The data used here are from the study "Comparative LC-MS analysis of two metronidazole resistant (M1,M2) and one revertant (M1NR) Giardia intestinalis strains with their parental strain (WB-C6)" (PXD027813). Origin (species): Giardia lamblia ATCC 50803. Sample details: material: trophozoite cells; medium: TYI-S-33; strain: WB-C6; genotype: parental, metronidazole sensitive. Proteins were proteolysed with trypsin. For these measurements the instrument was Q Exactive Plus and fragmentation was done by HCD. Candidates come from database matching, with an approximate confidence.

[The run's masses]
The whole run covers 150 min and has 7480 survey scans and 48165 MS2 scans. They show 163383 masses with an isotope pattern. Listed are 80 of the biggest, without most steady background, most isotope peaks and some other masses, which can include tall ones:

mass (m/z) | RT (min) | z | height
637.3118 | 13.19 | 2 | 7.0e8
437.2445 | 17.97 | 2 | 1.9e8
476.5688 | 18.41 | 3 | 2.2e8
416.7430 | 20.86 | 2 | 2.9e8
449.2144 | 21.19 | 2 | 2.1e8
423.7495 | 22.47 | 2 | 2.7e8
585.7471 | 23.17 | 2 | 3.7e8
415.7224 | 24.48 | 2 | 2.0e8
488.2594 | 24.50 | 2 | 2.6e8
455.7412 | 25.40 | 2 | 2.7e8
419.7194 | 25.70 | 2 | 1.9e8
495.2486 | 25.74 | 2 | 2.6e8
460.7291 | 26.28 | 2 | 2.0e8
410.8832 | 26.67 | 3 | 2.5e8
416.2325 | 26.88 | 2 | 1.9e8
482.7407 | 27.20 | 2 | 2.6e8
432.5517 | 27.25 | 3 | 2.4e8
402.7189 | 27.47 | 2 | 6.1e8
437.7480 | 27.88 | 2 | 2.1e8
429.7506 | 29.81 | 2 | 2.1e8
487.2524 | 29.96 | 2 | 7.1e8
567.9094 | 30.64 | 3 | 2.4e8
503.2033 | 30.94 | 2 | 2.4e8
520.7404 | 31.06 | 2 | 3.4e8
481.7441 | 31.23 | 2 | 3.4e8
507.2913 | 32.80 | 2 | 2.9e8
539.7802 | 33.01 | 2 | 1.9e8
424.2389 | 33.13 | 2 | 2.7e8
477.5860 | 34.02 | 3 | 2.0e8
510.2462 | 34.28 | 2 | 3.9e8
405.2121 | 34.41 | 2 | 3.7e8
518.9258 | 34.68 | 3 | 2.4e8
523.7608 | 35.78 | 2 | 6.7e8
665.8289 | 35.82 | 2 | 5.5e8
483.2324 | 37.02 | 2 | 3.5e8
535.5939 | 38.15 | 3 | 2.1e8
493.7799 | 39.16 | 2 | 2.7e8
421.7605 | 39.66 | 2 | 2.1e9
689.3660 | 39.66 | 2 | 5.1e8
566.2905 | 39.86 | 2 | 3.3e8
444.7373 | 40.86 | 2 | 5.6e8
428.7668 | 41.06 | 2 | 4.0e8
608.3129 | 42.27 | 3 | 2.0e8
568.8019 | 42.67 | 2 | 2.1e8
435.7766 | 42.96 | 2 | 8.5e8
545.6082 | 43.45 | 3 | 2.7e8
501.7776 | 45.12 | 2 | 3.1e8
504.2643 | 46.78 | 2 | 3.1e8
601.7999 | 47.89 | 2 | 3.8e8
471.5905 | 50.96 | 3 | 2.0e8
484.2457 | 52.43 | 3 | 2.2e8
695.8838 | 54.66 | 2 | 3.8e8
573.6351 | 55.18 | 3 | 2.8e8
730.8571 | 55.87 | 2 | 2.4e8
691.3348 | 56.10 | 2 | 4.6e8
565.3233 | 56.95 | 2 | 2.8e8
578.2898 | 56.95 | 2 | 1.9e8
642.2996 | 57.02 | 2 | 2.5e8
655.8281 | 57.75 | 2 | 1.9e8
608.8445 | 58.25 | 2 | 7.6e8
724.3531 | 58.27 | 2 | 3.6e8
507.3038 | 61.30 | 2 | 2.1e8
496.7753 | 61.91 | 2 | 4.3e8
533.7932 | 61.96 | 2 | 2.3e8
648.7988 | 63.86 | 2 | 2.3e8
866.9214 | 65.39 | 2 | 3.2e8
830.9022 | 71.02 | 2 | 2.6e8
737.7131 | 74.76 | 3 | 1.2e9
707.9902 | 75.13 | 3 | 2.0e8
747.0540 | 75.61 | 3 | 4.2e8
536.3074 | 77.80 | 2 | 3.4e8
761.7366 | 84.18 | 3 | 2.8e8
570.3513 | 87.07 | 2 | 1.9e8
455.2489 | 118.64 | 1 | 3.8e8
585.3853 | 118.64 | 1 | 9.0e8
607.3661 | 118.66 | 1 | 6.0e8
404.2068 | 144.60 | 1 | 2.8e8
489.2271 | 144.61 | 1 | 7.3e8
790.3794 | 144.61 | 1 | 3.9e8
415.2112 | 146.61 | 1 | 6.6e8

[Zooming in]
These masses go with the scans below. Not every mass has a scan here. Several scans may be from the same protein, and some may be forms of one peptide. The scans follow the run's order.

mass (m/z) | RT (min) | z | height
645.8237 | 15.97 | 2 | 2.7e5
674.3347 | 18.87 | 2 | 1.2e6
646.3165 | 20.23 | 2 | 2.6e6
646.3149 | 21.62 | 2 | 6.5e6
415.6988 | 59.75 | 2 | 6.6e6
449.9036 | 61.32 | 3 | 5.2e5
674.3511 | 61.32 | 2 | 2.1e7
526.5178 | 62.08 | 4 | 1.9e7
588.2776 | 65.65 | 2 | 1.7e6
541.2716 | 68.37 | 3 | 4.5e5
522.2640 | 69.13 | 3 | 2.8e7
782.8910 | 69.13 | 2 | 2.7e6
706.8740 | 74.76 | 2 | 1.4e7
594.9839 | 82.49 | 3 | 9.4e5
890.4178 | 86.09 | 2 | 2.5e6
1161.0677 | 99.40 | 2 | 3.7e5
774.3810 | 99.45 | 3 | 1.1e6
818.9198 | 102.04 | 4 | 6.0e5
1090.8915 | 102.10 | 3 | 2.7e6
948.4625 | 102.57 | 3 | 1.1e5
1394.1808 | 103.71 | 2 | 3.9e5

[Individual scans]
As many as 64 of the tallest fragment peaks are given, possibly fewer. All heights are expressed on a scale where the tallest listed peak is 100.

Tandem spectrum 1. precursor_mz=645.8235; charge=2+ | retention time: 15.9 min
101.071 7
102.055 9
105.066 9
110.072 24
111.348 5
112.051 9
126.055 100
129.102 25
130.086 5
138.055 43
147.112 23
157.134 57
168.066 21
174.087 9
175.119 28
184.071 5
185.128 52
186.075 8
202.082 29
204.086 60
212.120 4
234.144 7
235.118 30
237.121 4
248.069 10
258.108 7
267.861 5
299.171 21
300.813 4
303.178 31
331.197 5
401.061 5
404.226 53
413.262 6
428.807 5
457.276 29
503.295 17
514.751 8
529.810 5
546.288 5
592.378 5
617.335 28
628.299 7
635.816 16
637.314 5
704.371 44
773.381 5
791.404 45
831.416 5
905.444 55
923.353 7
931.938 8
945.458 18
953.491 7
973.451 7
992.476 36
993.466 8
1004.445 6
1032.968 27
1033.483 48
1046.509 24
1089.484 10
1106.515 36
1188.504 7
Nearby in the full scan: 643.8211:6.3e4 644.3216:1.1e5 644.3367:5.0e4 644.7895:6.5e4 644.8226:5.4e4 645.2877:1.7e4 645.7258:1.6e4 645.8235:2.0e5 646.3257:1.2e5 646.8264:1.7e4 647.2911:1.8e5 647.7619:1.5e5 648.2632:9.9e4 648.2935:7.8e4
Explained peaks: 175.119 -> y1 | 303.178 -> y3 | 404.226 -> y4 | 503.295 -> y5 | 617.335 -> y6 | 704.371 -> y7 | 791.404 -> y8 | 905.444 -> y9 | 992.476 -> y10 | 1106.515 -> y11 | 185.128 -> b2 | 299.171 -> b3 | 773.381 -> y8-H2O | 1089.484 -> y11-NH3 | 157.134 -> a2 | 637.314 -> precursor-NH3++ | 174.087 -> int NS-CO | 184.071 -> int NS-H2O | 202.082 -> int NS
ID: LANSNSSNVTGAR - 99%
Protein: phosphopyruvate hydratase (GL50803_0011118, E2RTS6)

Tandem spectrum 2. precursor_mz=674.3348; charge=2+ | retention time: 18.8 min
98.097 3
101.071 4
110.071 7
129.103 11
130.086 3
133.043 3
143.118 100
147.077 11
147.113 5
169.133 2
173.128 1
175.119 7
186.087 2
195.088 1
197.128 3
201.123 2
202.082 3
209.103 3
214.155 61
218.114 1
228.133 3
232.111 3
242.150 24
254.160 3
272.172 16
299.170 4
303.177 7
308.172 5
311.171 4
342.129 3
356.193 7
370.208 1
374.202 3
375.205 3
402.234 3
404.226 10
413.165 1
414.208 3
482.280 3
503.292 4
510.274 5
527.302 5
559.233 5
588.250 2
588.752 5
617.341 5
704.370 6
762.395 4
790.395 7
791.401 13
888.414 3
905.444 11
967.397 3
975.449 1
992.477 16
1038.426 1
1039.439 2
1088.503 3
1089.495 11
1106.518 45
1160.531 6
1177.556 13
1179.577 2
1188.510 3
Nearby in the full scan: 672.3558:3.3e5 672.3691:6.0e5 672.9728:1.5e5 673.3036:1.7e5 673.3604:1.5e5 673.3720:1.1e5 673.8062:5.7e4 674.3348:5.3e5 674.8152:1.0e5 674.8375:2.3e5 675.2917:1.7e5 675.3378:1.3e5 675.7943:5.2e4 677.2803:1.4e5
Compared with scan 1, this peptide measures about 57.02 Da heavier. The peaks in common include scan 1's y4, y5, y6, y7, y8, y9, y10 and y11. Moved by the same mass: scan 1's b2 to 242.150, b3 to 356.193.
Explained peaks: 175.119 -> y1 | 303.177 -> y3 | 404.226 -> y4 | 503.292 -> y5 | 617.341 -> y6 | 704.370 -> y7 | 791.401 -> y8 | 905.444 -> y9 | 992.477 -> y10 | 1106.518 -> y11 | 1177.556 -> y12 | 242.150 -> b2 | 356.193 -> b3 | 888.414 -> y9-NH3 | 975.449 -> y10-NH3 | 1088.503 -> y11-H2O | 1089.495 -> y11-NH3 | 1160.531 -> y12-NH3 | 143.118 -> a1 | 214.155 -> a2 | 173.128 -> int VT-CO | 186.087 -> int AN | 201.123 -> int VT | 202.082 -> int NS
ID: [Carbamidomethyl]-LANSNSSNVTGAR - 75%
Protein: phosphopyruvate hydratase (GL50803_0011118, E2RTS6), if the peptide is right

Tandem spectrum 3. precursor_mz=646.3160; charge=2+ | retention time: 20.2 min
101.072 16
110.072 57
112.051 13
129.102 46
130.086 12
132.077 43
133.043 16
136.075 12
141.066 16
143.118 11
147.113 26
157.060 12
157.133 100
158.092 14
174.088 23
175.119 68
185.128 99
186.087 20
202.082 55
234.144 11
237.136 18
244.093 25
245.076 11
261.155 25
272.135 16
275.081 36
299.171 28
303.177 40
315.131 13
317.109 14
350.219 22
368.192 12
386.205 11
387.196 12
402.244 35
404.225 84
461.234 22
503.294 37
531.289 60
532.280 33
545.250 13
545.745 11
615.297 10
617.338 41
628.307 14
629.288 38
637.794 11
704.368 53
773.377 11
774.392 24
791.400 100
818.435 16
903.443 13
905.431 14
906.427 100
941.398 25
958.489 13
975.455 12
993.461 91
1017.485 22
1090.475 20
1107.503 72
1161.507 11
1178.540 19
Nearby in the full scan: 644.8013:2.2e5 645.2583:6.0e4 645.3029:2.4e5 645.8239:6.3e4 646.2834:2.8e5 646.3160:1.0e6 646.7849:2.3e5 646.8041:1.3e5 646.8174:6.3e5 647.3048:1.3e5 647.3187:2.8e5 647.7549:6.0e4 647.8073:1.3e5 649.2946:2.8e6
Against scan 1, the neutral mass is about 0.99 Da heavier. Shared peaks include scan 1's b3, y1, y3, y4, y5, y6, y7 and y8. Shifted by that mass: scan 1's y9 to 906.427, y10 to 993.461, y11 to 1107.503.
Explained peaks: 175.119 -> y1 | 303.177 -> y3 | 404.225 -> y4 | 503.294 -> y5 | 617.338 -> y6 | 704.368 -> y7 | 791.400 -> y8 | 906.427 -> y9 | 993.461 -> y10 | 1107.503 -> y11 | 1178.540 -> y12 | 185.128 -> b2 | 299.171 -> b3 | 386.205 -> b4 | 158.092 -> y1-NH3 | 387.196 -> y4-NH3 | 975.455 -> y10-H2O | 1090.475 -> y11-NH3 | 545.250 -> y11-H2O++ | 545.745 -> y11-NH3++ | 1161.507 -> y12-NH3 | 368.192 -> b4-H2O | 157.133 -> a2 | 174.088 -> int NS-CO | 186.087 -> int AN | 202.082 -> int NS | 317.109 -> int NSN[Deamidated]
ID: LANSN[Deamidated]SSNVTGAR - 99%
Protein: phosphopyruvate hydratase (GL50803_0011118, E2RTS6)

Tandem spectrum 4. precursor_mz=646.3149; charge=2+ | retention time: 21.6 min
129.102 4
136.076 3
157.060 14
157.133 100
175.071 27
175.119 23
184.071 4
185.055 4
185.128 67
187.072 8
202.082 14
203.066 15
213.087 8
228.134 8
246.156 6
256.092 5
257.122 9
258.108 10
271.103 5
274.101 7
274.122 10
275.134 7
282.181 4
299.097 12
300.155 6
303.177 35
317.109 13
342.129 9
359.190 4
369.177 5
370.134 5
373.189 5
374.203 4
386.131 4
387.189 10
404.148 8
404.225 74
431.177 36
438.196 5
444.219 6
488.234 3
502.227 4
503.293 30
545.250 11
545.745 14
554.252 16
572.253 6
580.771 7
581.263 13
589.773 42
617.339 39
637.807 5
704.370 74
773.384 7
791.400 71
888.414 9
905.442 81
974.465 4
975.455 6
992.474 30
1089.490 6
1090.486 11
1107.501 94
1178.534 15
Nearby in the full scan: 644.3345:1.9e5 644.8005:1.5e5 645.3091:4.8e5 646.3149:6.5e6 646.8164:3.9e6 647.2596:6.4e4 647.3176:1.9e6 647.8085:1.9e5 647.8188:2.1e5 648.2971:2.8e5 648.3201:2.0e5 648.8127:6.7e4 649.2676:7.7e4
Same precursor as scan 3. A modification may sit on another residue here, which would move the fragments between the two sites. The peaks in common include scan 3's y3, y4, y5, y6, y7, y8, y11 and y12.
Explained peaks: 175.119 -> y1 | 246.156 -> y2 | 303.177 -> y3 | 404.225 -> y4 | 503.293 -> y5 | 617.339 -> y6 | 704.370 -> y7 | 791.400 -> y8 | 905.442 -> y9 | 992.474 -> y10 | 1107.501 -> y11 | 554.252 -> y11++ | 1178.534 -> y12 | 589.773 -> y12++ | 185.128 -> b2 | 300.155 -> b3 | 387.189 -> b4 | 773.384 -> y8-H2O | 444.219 -> y9-H2O++ | 974.465 -> y10-H2O | 975.455 -> y10-NH3 | 1089.490 -> y11-H2O | 545.250 -> y11-H2O++ | 545.745 -> y11-NH3++ | 580.771 -> y12-H2O++ | 581.263 -> y12-NH3++ | 369.177 -> b4-H2O | 157.133 -> a2 | 359.190 -> a4 | 637.807 -> precursor-NH3++ | 157.060 -> int SS-H2O | 175.071 -> int SS | 184.071 -> int SN-H2O | 185.055 -> int N[Deamidated]S-H2O | 187.072 -> int AN[Deamidated] | 202.082 -> int SN | 203.066 -> int N[Deamidated]S | 256.092 -> int AN[Deamidated]S-H2O | 274.101 -> int AN[Deamidated]S | 299.097 -> int N[Deamidated]SN-H2O | 317.109 -> int N[Deamidated]SN
ID: LAN[Deamidated]SNSSNVTGAR - 99%
Protein: phosphopyruvate hydratase (GL50803_0011118, E2RTS6)

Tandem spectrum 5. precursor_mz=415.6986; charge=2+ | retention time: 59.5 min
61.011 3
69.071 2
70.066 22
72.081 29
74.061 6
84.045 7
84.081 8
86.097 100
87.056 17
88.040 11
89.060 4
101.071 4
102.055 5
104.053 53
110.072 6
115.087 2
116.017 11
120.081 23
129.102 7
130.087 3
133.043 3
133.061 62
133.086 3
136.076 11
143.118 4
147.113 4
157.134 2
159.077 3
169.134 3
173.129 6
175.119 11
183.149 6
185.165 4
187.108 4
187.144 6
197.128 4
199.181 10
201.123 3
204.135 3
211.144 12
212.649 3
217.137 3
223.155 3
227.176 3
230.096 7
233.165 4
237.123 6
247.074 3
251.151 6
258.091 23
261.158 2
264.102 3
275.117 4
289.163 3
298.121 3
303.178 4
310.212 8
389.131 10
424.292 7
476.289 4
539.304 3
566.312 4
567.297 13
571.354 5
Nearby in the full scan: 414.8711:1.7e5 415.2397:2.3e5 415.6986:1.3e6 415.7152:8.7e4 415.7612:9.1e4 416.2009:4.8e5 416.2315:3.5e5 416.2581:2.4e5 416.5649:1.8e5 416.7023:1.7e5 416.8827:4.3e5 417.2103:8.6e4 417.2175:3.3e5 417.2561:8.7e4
Explained peaks: 133.061 -> y1 | 264.102 -> y2 | 211.144 -> b2 | 310.212 -> b3 | 567.297 -> b5 | 247.074 -> y2-NH3 | 183.149 -> a2 | 539.304 -> a5 | 169.134 -> int PV-CO | 197.128 -> int PV | 230.096 -> int PC[Carbamidomethyl]-CO | 258.091 -> int PC[Carbamidomethyl] | 389.131 -> int PC[Carbamidomethyl]M | 70.066 -> immonium P | 72.081 -> immonium V | 86.097 -> immonium L/I | 87.056 -> immonium N | 104.053 -> immonium M | 133.043 -> immonium C(cam)
ID: LPVPC[Carbamidomethyl]MN - 70%
Protein: phosphopyruvate hydratase (GL50803_0011118, E2RTS6), if the peptide is right

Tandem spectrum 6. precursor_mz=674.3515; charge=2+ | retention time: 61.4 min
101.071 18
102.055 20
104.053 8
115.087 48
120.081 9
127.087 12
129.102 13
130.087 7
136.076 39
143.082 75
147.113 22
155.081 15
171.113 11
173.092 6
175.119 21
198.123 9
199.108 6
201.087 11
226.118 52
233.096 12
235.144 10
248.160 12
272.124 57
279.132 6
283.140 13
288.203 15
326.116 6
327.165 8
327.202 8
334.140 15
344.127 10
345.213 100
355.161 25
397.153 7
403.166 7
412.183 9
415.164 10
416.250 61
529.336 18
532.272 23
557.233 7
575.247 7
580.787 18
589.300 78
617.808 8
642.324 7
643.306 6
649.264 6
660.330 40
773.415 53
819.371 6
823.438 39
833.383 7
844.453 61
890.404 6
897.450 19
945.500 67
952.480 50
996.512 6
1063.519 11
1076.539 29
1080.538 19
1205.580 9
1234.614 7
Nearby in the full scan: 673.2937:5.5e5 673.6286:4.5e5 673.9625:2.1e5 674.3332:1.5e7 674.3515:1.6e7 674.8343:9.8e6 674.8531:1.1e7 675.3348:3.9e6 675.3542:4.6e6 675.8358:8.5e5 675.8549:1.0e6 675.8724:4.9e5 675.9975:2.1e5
Explained peaks: 147.113 -> y1 | 248.160 -> y2 | 345.213 -> y3 | 416.250 -> y4 | 529.336 -> y5 | 823.438 -> y7 | 952.480 -> y8 | 1080.538 -> y9 | 589.300 -> y10++ | 1234.614 -> y11 | 617.808 -> y11++ | 171.113 -> b2 | 819.371 -> b7 | 129.102 -> y1-H2O | 130.087 -> y1-NH3 | 327.202 -> y3-H2O | 1063.519 -> y9-NH3 | 580.787 -> y10-NH3++ | 283.140 -> int GPQ | 355.161 -> int PQE | 412.183 -> int GPQE | 649.264 -> int PQEYM | 101.071 -> immonium Q | 102.055 -> immonium E | 104.053 -> immonium M | 136.076 -> immonium Y
ID: LGPQEYMIAPTK - 99%
Protein: phosphopyruvate hydratase (GL50803_0011118, E2RTS6)

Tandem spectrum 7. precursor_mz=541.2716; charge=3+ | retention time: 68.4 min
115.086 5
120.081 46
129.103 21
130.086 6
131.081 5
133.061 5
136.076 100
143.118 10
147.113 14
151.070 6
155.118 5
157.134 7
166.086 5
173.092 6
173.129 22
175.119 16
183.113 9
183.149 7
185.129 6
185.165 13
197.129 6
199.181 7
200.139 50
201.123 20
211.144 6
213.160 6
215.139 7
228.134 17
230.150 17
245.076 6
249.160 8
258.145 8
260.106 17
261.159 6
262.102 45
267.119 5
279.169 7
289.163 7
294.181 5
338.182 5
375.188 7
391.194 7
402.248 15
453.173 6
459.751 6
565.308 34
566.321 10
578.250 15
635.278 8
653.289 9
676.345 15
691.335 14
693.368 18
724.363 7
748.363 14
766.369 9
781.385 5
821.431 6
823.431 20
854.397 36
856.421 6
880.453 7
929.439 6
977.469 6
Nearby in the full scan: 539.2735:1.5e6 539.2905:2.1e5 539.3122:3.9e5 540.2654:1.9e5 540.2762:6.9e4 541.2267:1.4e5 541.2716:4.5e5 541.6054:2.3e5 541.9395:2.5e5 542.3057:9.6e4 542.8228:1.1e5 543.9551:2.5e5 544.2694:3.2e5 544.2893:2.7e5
Explained peaks: 175.119 -> y1 | 289.163 -> y2 | 402.248 -> y3 | 565.308 -> y4 | 693.368 -> y5 | 856.421 -> y6 | 453.173 -> b3 | 653.289 -> b5 | 766.369 -> b6 | 929.439 -> b7 | 676.345 -> y5-NH3 | 635.278 -> b5-H2O | 748.363 -> b6-H2O | 391.194 -> int YLN | 136.076 -> immonium Y
ID: EEH[Carbamidomethyl]ISLYQYLNR - 35% or [Carbamidomethyl]-EEHISLYQYLNR - 20% or EE[Carbamidomethyl]HISLYQYLNR - 10% or E[Carbamidomethyl]EHISLYQYLNR - 10%
These differ only in where the modification sits.
Protein: phosphopyruvate hydratase (GL50803_0011118, E2RTS6), if the peptide is right

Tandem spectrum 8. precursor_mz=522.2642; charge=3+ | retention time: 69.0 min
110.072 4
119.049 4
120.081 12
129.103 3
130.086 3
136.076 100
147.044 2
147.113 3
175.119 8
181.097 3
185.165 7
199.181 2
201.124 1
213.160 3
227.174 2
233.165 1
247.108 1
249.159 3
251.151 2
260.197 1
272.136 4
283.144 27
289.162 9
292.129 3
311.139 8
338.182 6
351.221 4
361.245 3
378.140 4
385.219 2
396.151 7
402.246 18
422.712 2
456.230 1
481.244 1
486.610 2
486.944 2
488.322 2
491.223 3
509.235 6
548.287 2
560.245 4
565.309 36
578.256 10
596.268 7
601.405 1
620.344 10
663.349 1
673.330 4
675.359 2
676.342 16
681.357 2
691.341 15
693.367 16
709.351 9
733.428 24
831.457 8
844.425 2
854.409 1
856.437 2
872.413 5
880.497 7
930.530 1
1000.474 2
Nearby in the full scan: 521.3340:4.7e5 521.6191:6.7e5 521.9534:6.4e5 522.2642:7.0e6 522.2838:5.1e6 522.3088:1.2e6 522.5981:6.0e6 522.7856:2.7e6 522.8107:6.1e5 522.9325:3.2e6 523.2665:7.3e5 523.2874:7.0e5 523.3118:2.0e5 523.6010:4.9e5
Explained peaks: 175.119 -> y1 | 289.162 -> y2 | 402.246 -> y3 | 565.309 -> y4 | 693.367 -> y5 | 856.437 -> y6 | 396.151 -> b3 | 509.235 -> b4 | 596.268 -> b5 | 709.351 -> b6 | 872.413 -> b7 | 1000.474 -> b8 | 272.136 -> y2-NH3 | 385.219 -> y3-NH3 | 548.287 -> y4-NH3 | 676.342 -> y5-NH3 | 378.140 -> b3-H2O | 491.223 -> b4-H2O | 578.256 -> b5-H2O | 691.341 -> b6-H2O | 854.409 -> b7-H2O | 481.244 -> a4 | 681.357 -> a6 | 844.425 -> a7 | 201.124 -> int IS | 251.151 -> int HI | 292.129 -> int YQ | 338.182 -> int HIS | 110.072 -> immonium H | 136.076 -> immonium Y
ID: EEHISLYQYLNR - 99%
Protein: phosphopyruvate hydratase (GL50803_0011118, E2RTS6)

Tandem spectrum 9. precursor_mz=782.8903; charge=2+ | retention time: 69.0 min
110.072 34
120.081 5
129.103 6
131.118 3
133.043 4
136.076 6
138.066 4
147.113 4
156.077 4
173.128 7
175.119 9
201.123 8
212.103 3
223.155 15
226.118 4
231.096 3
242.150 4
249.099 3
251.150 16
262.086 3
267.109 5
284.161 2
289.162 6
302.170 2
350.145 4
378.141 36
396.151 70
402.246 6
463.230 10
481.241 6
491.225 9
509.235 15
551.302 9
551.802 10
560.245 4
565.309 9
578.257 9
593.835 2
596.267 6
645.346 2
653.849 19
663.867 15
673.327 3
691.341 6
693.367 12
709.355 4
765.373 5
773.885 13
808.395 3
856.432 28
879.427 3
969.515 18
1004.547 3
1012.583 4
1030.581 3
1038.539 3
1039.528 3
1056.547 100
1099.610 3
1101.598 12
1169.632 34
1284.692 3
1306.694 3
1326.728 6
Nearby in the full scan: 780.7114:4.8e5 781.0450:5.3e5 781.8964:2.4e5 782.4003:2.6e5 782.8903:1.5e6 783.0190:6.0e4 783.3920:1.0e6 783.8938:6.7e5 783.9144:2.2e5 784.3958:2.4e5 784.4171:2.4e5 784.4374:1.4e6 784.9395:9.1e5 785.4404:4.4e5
The same neutral mass as scan 8, at another charge and at about the same time. Shared peaks include scan 8's b5, b6, y1, y2, y3, y4, y5 and y6.
Explained peaks: 175.119 -> y1 | 289.162 -> y2 | 402.246 -> y3 | 565.309 -> y4 | 693.367 -> y5 | 856.432 -> y6 | 969.515 -> y7 | 1056.547 -> y8 | 1169.632 -> y9 | 1306.694 -> y10 | 653.849 -> y10++ | 396.151 -> b3 | 509.235 -> b4 | 596.267 -> b5 | 709.355 -> b6 | 1038.539 -> y8-H2O | 1039.528 -> y8-NH3 | 378.141 -> b3-H2O | 491.225 -> b4-H2O | 578.257 -> b5-H2O | 691.341 -> b6-H2O | 231.096 -> a2 | 481.241 -> a4 | 773.885 -> precursor-H2O++ | 173.128 -> int IS-CO | 201.123 -> int IS | 223.155 -> int HI-CO | 249.099 -> int EH-H2O | 251.150 -> int HI | 267.109 -> int EH | 110.072 -> immonium H | 136.076 -> immonium Y
ID: EEHISLYQYLNR - 99%
Protein: phosphopyruvate hydratase (GL50803_0011118, E2RTS6)

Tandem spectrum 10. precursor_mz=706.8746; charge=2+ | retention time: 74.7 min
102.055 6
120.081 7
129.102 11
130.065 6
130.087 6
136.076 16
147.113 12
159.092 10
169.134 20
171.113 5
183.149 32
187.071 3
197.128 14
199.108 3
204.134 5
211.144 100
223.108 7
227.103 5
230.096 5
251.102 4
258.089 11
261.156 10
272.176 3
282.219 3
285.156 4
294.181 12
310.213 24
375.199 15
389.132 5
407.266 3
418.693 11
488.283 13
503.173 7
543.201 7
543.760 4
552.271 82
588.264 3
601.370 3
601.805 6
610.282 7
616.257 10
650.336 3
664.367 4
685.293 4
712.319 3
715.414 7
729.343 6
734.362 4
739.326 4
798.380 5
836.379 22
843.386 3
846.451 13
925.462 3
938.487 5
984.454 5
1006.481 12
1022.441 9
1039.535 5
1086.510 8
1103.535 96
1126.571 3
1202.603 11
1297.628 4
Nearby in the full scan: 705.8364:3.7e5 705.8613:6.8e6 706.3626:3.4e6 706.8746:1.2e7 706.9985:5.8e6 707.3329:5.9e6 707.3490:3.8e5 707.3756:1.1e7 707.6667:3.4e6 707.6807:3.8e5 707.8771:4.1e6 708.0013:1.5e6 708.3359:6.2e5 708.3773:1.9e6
Explained peaks: 147.113 -> y1 | 204.134 -> y2 | 261.156 -> y3 | 375.199 -> y4 | 488.283 -> y5 | 601.370 -> y6 | 715.414 -> y7 | 846.451 -> y8 | 1006.481 -> y9 | 1103.535 -> y10 | 552.271 -> y10++ | 1202.603 -> y11 | 601.805 -> y11++ | 650.336 -> y12++ | 211.144 -> b2 | 310.213 -> b3 | 407.266 -> b4 | 925.462 -> b8 | 129.102 -> y1-H2O | 130.087 -> y1-NH3 | 1086.510 -> y10-NH3 | 543.760 -> y10-NH3++ | 183.149 -> a2 | 282.219 -> a3 | 169.134 -> int PV-CO | 197.128 -> int PV | 230.096 -> int PC[Carbamidomethyl]-CO | 258.089 -> int PC[Carbamidomethyl] | 285.156 -> int ING | 389.132 -> int PC[Carbamidomethyl]M | 503.173 -> int PC[Carbamidomethyl]MN | 616.257 -> int PC[Carbamidomethyl]MNI | 729.343 -> int PC[Carbamidomethyl]MNII
ID: LPVPC[Carbamidomethyl]MNIINGGK - 99%
Protein: phosphopyruvate hydratase (GL50803_0011118, E2RTS6)
Looks chimeric with: YSPEHALWLGEPESNDFK, charge 3, m/z 707.00; its peaks: 251.102 -> b2 | 294.181 -> y2 | 610.282 -> y5 | 685.293 -> b6 | 739.326 -> y6 | 798.380 -> b7 | 836.379 -> y7 | 984.454 -> b8 | 1022.441 -> y9

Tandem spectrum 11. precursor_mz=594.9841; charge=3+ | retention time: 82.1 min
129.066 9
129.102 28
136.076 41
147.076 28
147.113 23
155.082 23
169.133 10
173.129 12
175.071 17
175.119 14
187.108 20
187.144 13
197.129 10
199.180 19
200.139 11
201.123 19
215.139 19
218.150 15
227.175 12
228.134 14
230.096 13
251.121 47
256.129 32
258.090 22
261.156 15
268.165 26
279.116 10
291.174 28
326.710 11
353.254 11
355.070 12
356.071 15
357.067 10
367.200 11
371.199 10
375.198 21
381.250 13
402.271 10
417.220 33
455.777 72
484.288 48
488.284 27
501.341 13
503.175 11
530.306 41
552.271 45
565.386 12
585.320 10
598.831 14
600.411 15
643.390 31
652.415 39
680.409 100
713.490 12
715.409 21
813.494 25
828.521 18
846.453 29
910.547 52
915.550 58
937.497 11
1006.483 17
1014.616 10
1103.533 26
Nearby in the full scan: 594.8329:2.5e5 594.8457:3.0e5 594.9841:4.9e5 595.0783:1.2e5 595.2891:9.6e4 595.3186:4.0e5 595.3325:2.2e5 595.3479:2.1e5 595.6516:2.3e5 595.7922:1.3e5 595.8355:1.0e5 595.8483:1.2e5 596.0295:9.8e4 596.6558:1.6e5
Against scan 10, the neutral mass is about 370.20 Da heavier. The peaks in common include scan 10's y3, y4, y5, y7, y8, y9, y10 and y10++. Moved by the same mass: that scan's b3 to 680.409 (b6 here).
Explained peaks: 147.113 -> y1 | 261.156 -> y3 | 375.198 -> y4 | 488.284 -> y5 | 715.409 -> y7 | 846.453 -> y8 | 1006.483 -> y9 | 1103.533 -> y10 | 552.271 -> y10++ | 484.288 -> b4 | 291.174 -> b5++ | 680.409 -> b6 | 937.497 -> b8 | 129.102 -> y1-H2O | 187.108 -> a2 | 652.415 -> a6 | 503.175 -> int PC[Carbamidomethyl]MN
ID: DVRLPVPC[Carbamidomethyl]MNIINGGK - 99%
Protein: phosphopyruvate hydratase (GL50803_0011118, E2RTS6)

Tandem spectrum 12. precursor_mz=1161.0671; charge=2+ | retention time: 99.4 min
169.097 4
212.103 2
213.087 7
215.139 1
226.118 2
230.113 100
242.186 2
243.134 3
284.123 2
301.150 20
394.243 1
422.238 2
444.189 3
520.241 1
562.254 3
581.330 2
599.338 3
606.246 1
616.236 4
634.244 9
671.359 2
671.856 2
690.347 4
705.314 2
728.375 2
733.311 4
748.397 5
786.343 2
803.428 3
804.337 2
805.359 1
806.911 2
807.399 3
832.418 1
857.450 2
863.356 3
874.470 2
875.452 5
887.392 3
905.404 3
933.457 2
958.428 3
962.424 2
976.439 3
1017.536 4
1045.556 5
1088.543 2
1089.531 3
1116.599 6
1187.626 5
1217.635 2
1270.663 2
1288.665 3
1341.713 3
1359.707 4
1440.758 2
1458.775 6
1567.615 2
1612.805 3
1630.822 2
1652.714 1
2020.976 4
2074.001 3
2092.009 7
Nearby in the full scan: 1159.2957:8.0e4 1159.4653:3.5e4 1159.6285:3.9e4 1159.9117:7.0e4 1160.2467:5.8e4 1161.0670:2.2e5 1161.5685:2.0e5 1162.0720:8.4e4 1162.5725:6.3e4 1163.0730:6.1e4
Explained peaks: 230.113 -> y2 | 301.150 -> y3 | 562.254 -> y6 | 863.356 -> y9 | 962.424 -> y10 | 243.134 -> b2 | 599.338 -> b5 | 728.375 -> b6 | 875.452 -> b7 | 1045.556 -> b9 | 1116.599 -> b10 | 1187.626 -> b11 | 1288.665 -> b12 | 1359.707 -> b13 | 1458.775 -> b14 | 1630.822 -> b16 | 2020.976 -> b20 | 2092.009 -> b21 | 212.103 -> y2-H2O | 213.087 -> y2-NH3 | 284.123 -> y3-NH3 | 581.330 -> b5-H2O | 857.450 -> b7-H2O | 1270.663 -> b12-H2O | 1341.713 -> b13-H2O | 671.359 -> b13-H2O++ | 671.856 -> b13-NH3++ | 1440.758 -> b14-H2O | 1612.805 -> b16-H2O | 806.911 -> b16-H2O++ | 807.399 -> b16-NH3++ | 2074.001 -> b21-H2O | 215.139 -> a2 | 169.097 -> int AP | 242.186 -> int LK | 520.241 -> int KDEF
ID: EILKDEFGLAATAVGDEGGFAPN - 99%
Protein: phosphopyruvate hydratase (GL50803_0011118, E2RTS6)

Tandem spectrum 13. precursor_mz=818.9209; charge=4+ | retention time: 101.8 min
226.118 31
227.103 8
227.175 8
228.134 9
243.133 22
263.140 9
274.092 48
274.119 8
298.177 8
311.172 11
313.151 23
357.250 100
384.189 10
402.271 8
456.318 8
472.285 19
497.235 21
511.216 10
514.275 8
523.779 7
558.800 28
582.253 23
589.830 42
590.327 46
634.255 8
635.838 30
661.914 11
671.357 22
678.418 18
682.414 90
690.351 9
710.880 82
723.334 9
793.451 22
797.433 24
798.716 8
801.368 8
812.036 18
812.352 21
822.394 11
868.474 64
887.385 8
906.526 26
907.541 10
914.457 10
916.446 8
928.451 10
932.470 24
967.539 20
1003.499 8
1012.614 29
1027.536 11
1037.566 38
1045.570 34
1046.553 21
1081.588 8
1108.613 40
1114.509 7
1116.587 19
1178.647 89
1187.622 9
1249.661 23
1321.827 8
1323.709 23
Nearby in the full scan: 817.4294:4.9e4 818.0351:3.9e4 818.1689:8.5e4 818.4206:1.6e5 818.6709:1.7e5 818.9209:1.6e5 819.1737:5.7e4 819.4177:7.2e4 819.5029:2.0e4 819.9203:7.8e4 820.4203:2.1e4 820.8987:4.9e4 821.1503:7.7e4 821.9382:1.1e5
Explained peaks: 357.250 -> y3 | 456.318 -> y4 | 682.414 -> y6 | 797.433 -> y7 | 868.474 -> y8 | 967.539 -> y9 | 1081.588 -> y10 | 1178.647 -> y11 | 589.830 -> y11++ | 1249.661 -> y12 | 243.133 -> b2 | 932.470 -> b8 | 1045.570 -> b9 | 1116.587 -> b10 | 558.800 -> b10++ | 1187.622 -> b11 | 690.351 -> y13-NH3++ | 914.457 -> b8-H2O | 1027.536 -> b9-H2O | 514.275 -> b9-H2O++ | 635.838 -> b12-H2O++ | 671.357 -> b13-H2O++ | 928.451 -> b19-H2O++ | 227.103 -> int PE | 227.175 -> int IL | 228.134 -> int AVG | 311.172 -> int PNV | 497.235 -> int PNVAD | 590.327 -> y11++ isotope
ID: EILKDEFGLAATAVGDEGGFAPNVADPEVPLK with an M+3 precursor - 80% or DILKEEFGLAATAVGDEGGFAPNVADPEVPLK with an M+3 precursor - 5%
More than one sequence is compatible with the scan.
Protein: phosphopyruvate hydratase (GL50803_0011118, E2RTS6), if the peptide is right

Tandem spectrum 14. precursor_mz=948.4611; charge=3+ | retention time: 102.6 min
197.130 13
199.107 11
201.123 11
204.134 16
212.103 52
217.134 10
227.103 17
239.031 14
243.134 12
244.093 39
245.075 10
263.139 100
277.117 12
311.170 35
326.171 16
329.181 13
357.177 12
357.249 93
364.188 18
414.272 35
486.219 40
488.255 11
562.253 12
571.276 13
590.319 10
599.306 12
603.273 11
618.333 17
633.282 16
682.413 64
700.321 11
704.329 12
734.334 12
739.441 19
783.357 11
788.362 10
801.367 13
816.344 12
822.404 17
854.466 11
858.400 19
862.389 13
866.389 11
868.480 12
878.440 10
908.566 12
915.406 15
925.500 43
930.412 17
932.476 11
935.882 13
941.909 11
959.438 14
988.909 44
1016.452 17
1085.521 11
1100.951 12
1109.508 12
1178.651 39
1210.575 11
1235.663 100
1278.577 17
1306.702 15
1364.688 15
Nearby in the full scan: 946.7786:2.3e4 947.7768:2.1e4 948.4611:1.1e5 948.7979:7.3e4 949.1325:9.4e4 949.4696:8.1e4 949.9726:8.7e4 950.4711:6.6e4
Explained peaks: 357.249 -> y3 | 682.413 -> y6 | 854.466 -> y7 | 925.500 -> y8 | 1235.663 -> y11 | 618.333 -> y11++ | 1306.702 -> y12 | 1364.688 -> y27++ | 245.075 -> b2 | 562.253 -> b5 | 633.282 -> b6 | 704.329 -> b7 | 858.400 -> b9-H2O | 244.093 -> int EGG | 311.170 -> int PNV | 326.171 -> int PEV | 329.181 -> int TAVG
ID: DEFGLAATAVGDEGGFAPNVAD[Carbamidomethyl]PEVPLK - 35%
Protein: phosphopyruvate hydratase (GL50803_0011118, E2RTS6), if the peptide is right

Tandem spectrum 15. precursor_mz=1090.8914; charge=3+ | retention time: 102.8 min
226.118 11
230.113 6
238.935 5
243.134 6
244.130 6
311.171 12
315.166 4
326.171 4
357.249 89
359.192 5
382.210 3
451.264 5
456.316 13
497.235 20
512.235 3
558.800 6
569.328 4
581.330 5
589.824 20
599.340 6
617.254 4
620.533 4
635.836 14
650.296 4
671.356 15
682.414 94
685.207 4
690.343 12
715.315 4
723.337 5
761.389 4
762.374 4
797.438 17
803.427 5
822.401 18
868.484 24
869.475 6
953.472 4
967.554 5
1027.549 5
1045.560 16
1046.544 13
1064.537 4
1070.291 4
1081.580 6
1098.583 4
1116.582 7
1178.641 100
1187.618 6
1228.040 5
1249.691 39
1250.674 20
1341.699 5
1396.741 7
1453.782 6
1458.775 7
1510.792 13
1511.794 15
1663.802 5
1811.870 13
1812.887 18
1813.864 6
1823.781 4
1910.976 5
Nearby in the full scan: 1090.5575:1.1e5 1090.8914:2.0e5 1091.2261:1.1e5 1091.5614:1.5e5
Explained peaks: 357.249 -> y3 | 456.316 -> y4 | 682.414 -> y6 | 797.438 -> y7 | 868.484 -> y8 | 967.554 -> y9 | 1081.580 -> y10 | 1178.641 -> y11 | 589.824 -> y11++ | 1249.691 -> y12 | 1396.741 -> y13 | 1453.782 -> y14 | 1510.792 -> y15 | 1811.870 -> y18 | 1910.976 -> y19 | 243.134 -> b2 | 599.340 -> b5 | 1045.560 -> b9 | 1116.582 -> b10 | 558.800 -> b10++ | 1187.618 -> b11 | 1458.775 -> b14 | 581.330 -> b5-H2O | 1027.549 -> b9-H2O | 1098.583 -> b10-H2O | 635.836 -> b12-H2O++ | 1341.699 -> b13-H2O | 671.356 -> b13-H2O++ | 244.130 -> int KD | 311.171 -> int PNV | 315.166 -> int AATA | 326.171 -> int PEV | 382.210 -> int APNV | 497.235 -> int PNVAD | 1511.794 -> y15 isotope | 1812.887 -> y18 isotope
ID: EILKDEFGLAATAVGDEGGFAPNVADPEVPLK with an M+1 precursor - 98%
Protein: phosphopyruvate hydratase (GL50803_0011118, E2RTS6)

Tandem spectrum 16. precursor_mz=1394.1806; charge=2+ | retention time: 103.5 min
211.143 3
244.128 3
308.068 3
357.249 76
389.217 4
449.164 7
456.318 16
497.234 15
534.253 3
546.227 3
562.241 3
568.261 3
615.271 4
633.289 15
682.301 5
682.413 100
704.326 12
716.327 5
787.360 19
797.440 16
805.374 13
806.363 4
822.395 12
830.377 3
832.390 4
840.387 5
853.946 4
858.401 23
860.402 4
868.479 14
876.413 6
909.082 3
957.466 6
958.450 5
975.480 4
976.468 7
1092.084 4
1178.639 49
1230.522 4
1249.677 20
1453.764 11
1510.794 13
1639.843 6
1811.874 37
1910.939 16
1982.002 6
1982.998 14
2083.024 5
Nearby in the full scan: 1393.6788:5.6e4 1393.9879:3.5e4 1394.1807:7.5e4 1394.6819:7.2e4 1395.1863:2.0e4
Explained peaks: 357.249 -> y3 | 456.318 -> y4 | 682.413 -> y6 | 797.440 -> y7 | 868.479 -> y8 | 1178.639 -> y11 | 1249.677 -> y12 | 1453.764 -> y14 | 1510.794 -> y15 | 1639.843 -> y16 | 1811.874 -> y18 | 1910.939 -> y19 | 1982.002 -> y20 | 2083.024 -> y21 | 449.164 -> b4 | 633.289 -> b6 | 704.326 -> b7 | 805.374 -> b8 | 876.413 -> b9 | 975.480 -> b10 | 615.271 -> b6-H2O | 787.360 -> b8-H2O | 858.401 -> b9-H2O | 957.466 -> b10-H2O | 211.143 -> int PL | 244.128 -> int AAT | 389.217 -> int FGLA | 497.234 -> int PNVAD | 1982.998 -> y20 isotope
ID: DEFGLAATAVGDEGGFAPNVADPEVPLK with an M+1 precursor - 99%
Protein: phosphopyruvate hydratase (GL50803_0011118, E2RTS6)

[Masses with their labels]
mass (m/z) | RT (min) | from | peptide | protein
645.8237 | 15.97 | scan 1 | LANSNSSNVTGAR | phosphopyruvate hydratase (E2RTS6)
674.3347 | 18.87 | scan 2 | [Carbamidomethyl]-LANSNSSNVTGAR (uncertain) | phosphopyruvate hydratase (E2RTS6), if the peptide is right
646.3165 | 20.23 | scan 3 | LANSN[Deamidated]SSNVTGAR | phosphopyruvate hydratase (E2RTS6)
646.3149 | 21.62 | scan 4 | LAN[Deamidated]SNSSNVTGAR | phosphopyruvate hydratase (E2RTS6)
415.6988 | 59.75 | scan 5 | LPVPC[Carbamidomethyl]MN (uncertain) | phosphopyruvate hydratase (E2RTS6), if the peptide is right
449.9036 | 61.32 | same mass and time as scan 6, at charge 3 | LGPQEYMIAPTK | phosphopyruvate hydratase (E2RTS6)
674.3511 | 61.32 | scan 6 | LGPQEYMIAPTK | phosphopyruvate hydratase (E2RTS6)
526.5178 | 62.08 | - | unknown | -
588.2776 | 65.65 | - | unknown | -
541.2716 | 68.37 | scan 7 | EEH[Carbamidomethyl]ISLYQYLNR (only a guess) | phosphopyruvate hydratase (E2RTS6), if the peptide is right
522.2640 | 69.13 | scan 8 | EEHISLYQYLNR | phosphopyruvate hydratase (E2RTS6)
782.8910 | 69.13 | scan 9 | EEHISLYQYLNR | phosphopyruvate hydratase (E2RTS6)
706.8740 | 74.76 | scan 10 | LPVPC[Carbamidomethyl]MNIINGGK | phosphopyruvate hydratase (E2RTS6)
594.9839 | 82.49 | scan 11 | DVRLPVPC[Carbamidomethyl]MNIINGGK | phosphopyruvate hydratase (E2RTS6)
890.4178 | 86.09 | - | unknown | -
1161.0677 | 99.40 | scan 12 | EILKDEFGLAATAVGDEGGFAPN | phosphopyruvate hydratase (E2RTS6)
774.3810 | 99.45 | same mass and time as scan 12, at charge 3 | EILKDEFGLAATAVGDEGGFAPN | phosphopyruvate hydratase (E2RTS6)
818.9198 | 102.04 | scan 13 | EILKDEFGLAATAVGDEGGFAPNVADPEVPLK with an M+3 precursor (uncertain) | phosphopyruvate hydratase (E2RTS6), if the peptide is right
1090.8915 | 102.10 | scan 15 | EILKDEFGLAATAVGDEGGFAPNVADPEVPLK with an M+1 precursor | phosphopyruvate hydratase (E2RTS6)
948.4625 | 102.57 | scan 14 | DEFGLAATAVGDEGGFAPNVAD[Carbamidomethyl]PEVPLK (only a guess) | phosphopyruvate hydratase (E2RTS6), if the peptide is right
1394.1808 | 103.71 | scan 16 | DEFGLAATAVGDEGGFAPNVADPEVPLK with an M+1 precursor | phosphopyruvate hydratase (E2RTS6)

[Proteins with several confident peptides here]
- Scans 1, 3, 4, 6, 8, 9, 10, 11, 12, 15 and 16: 8 peptides of phosphopyruvate hydratase (GL50803_0011118, E2RTS6). These scans cover residues 129-169, 175-186 and 206-237 of its 445 residues. Scans 2, 5, 7, 13 and 14 may belong here too.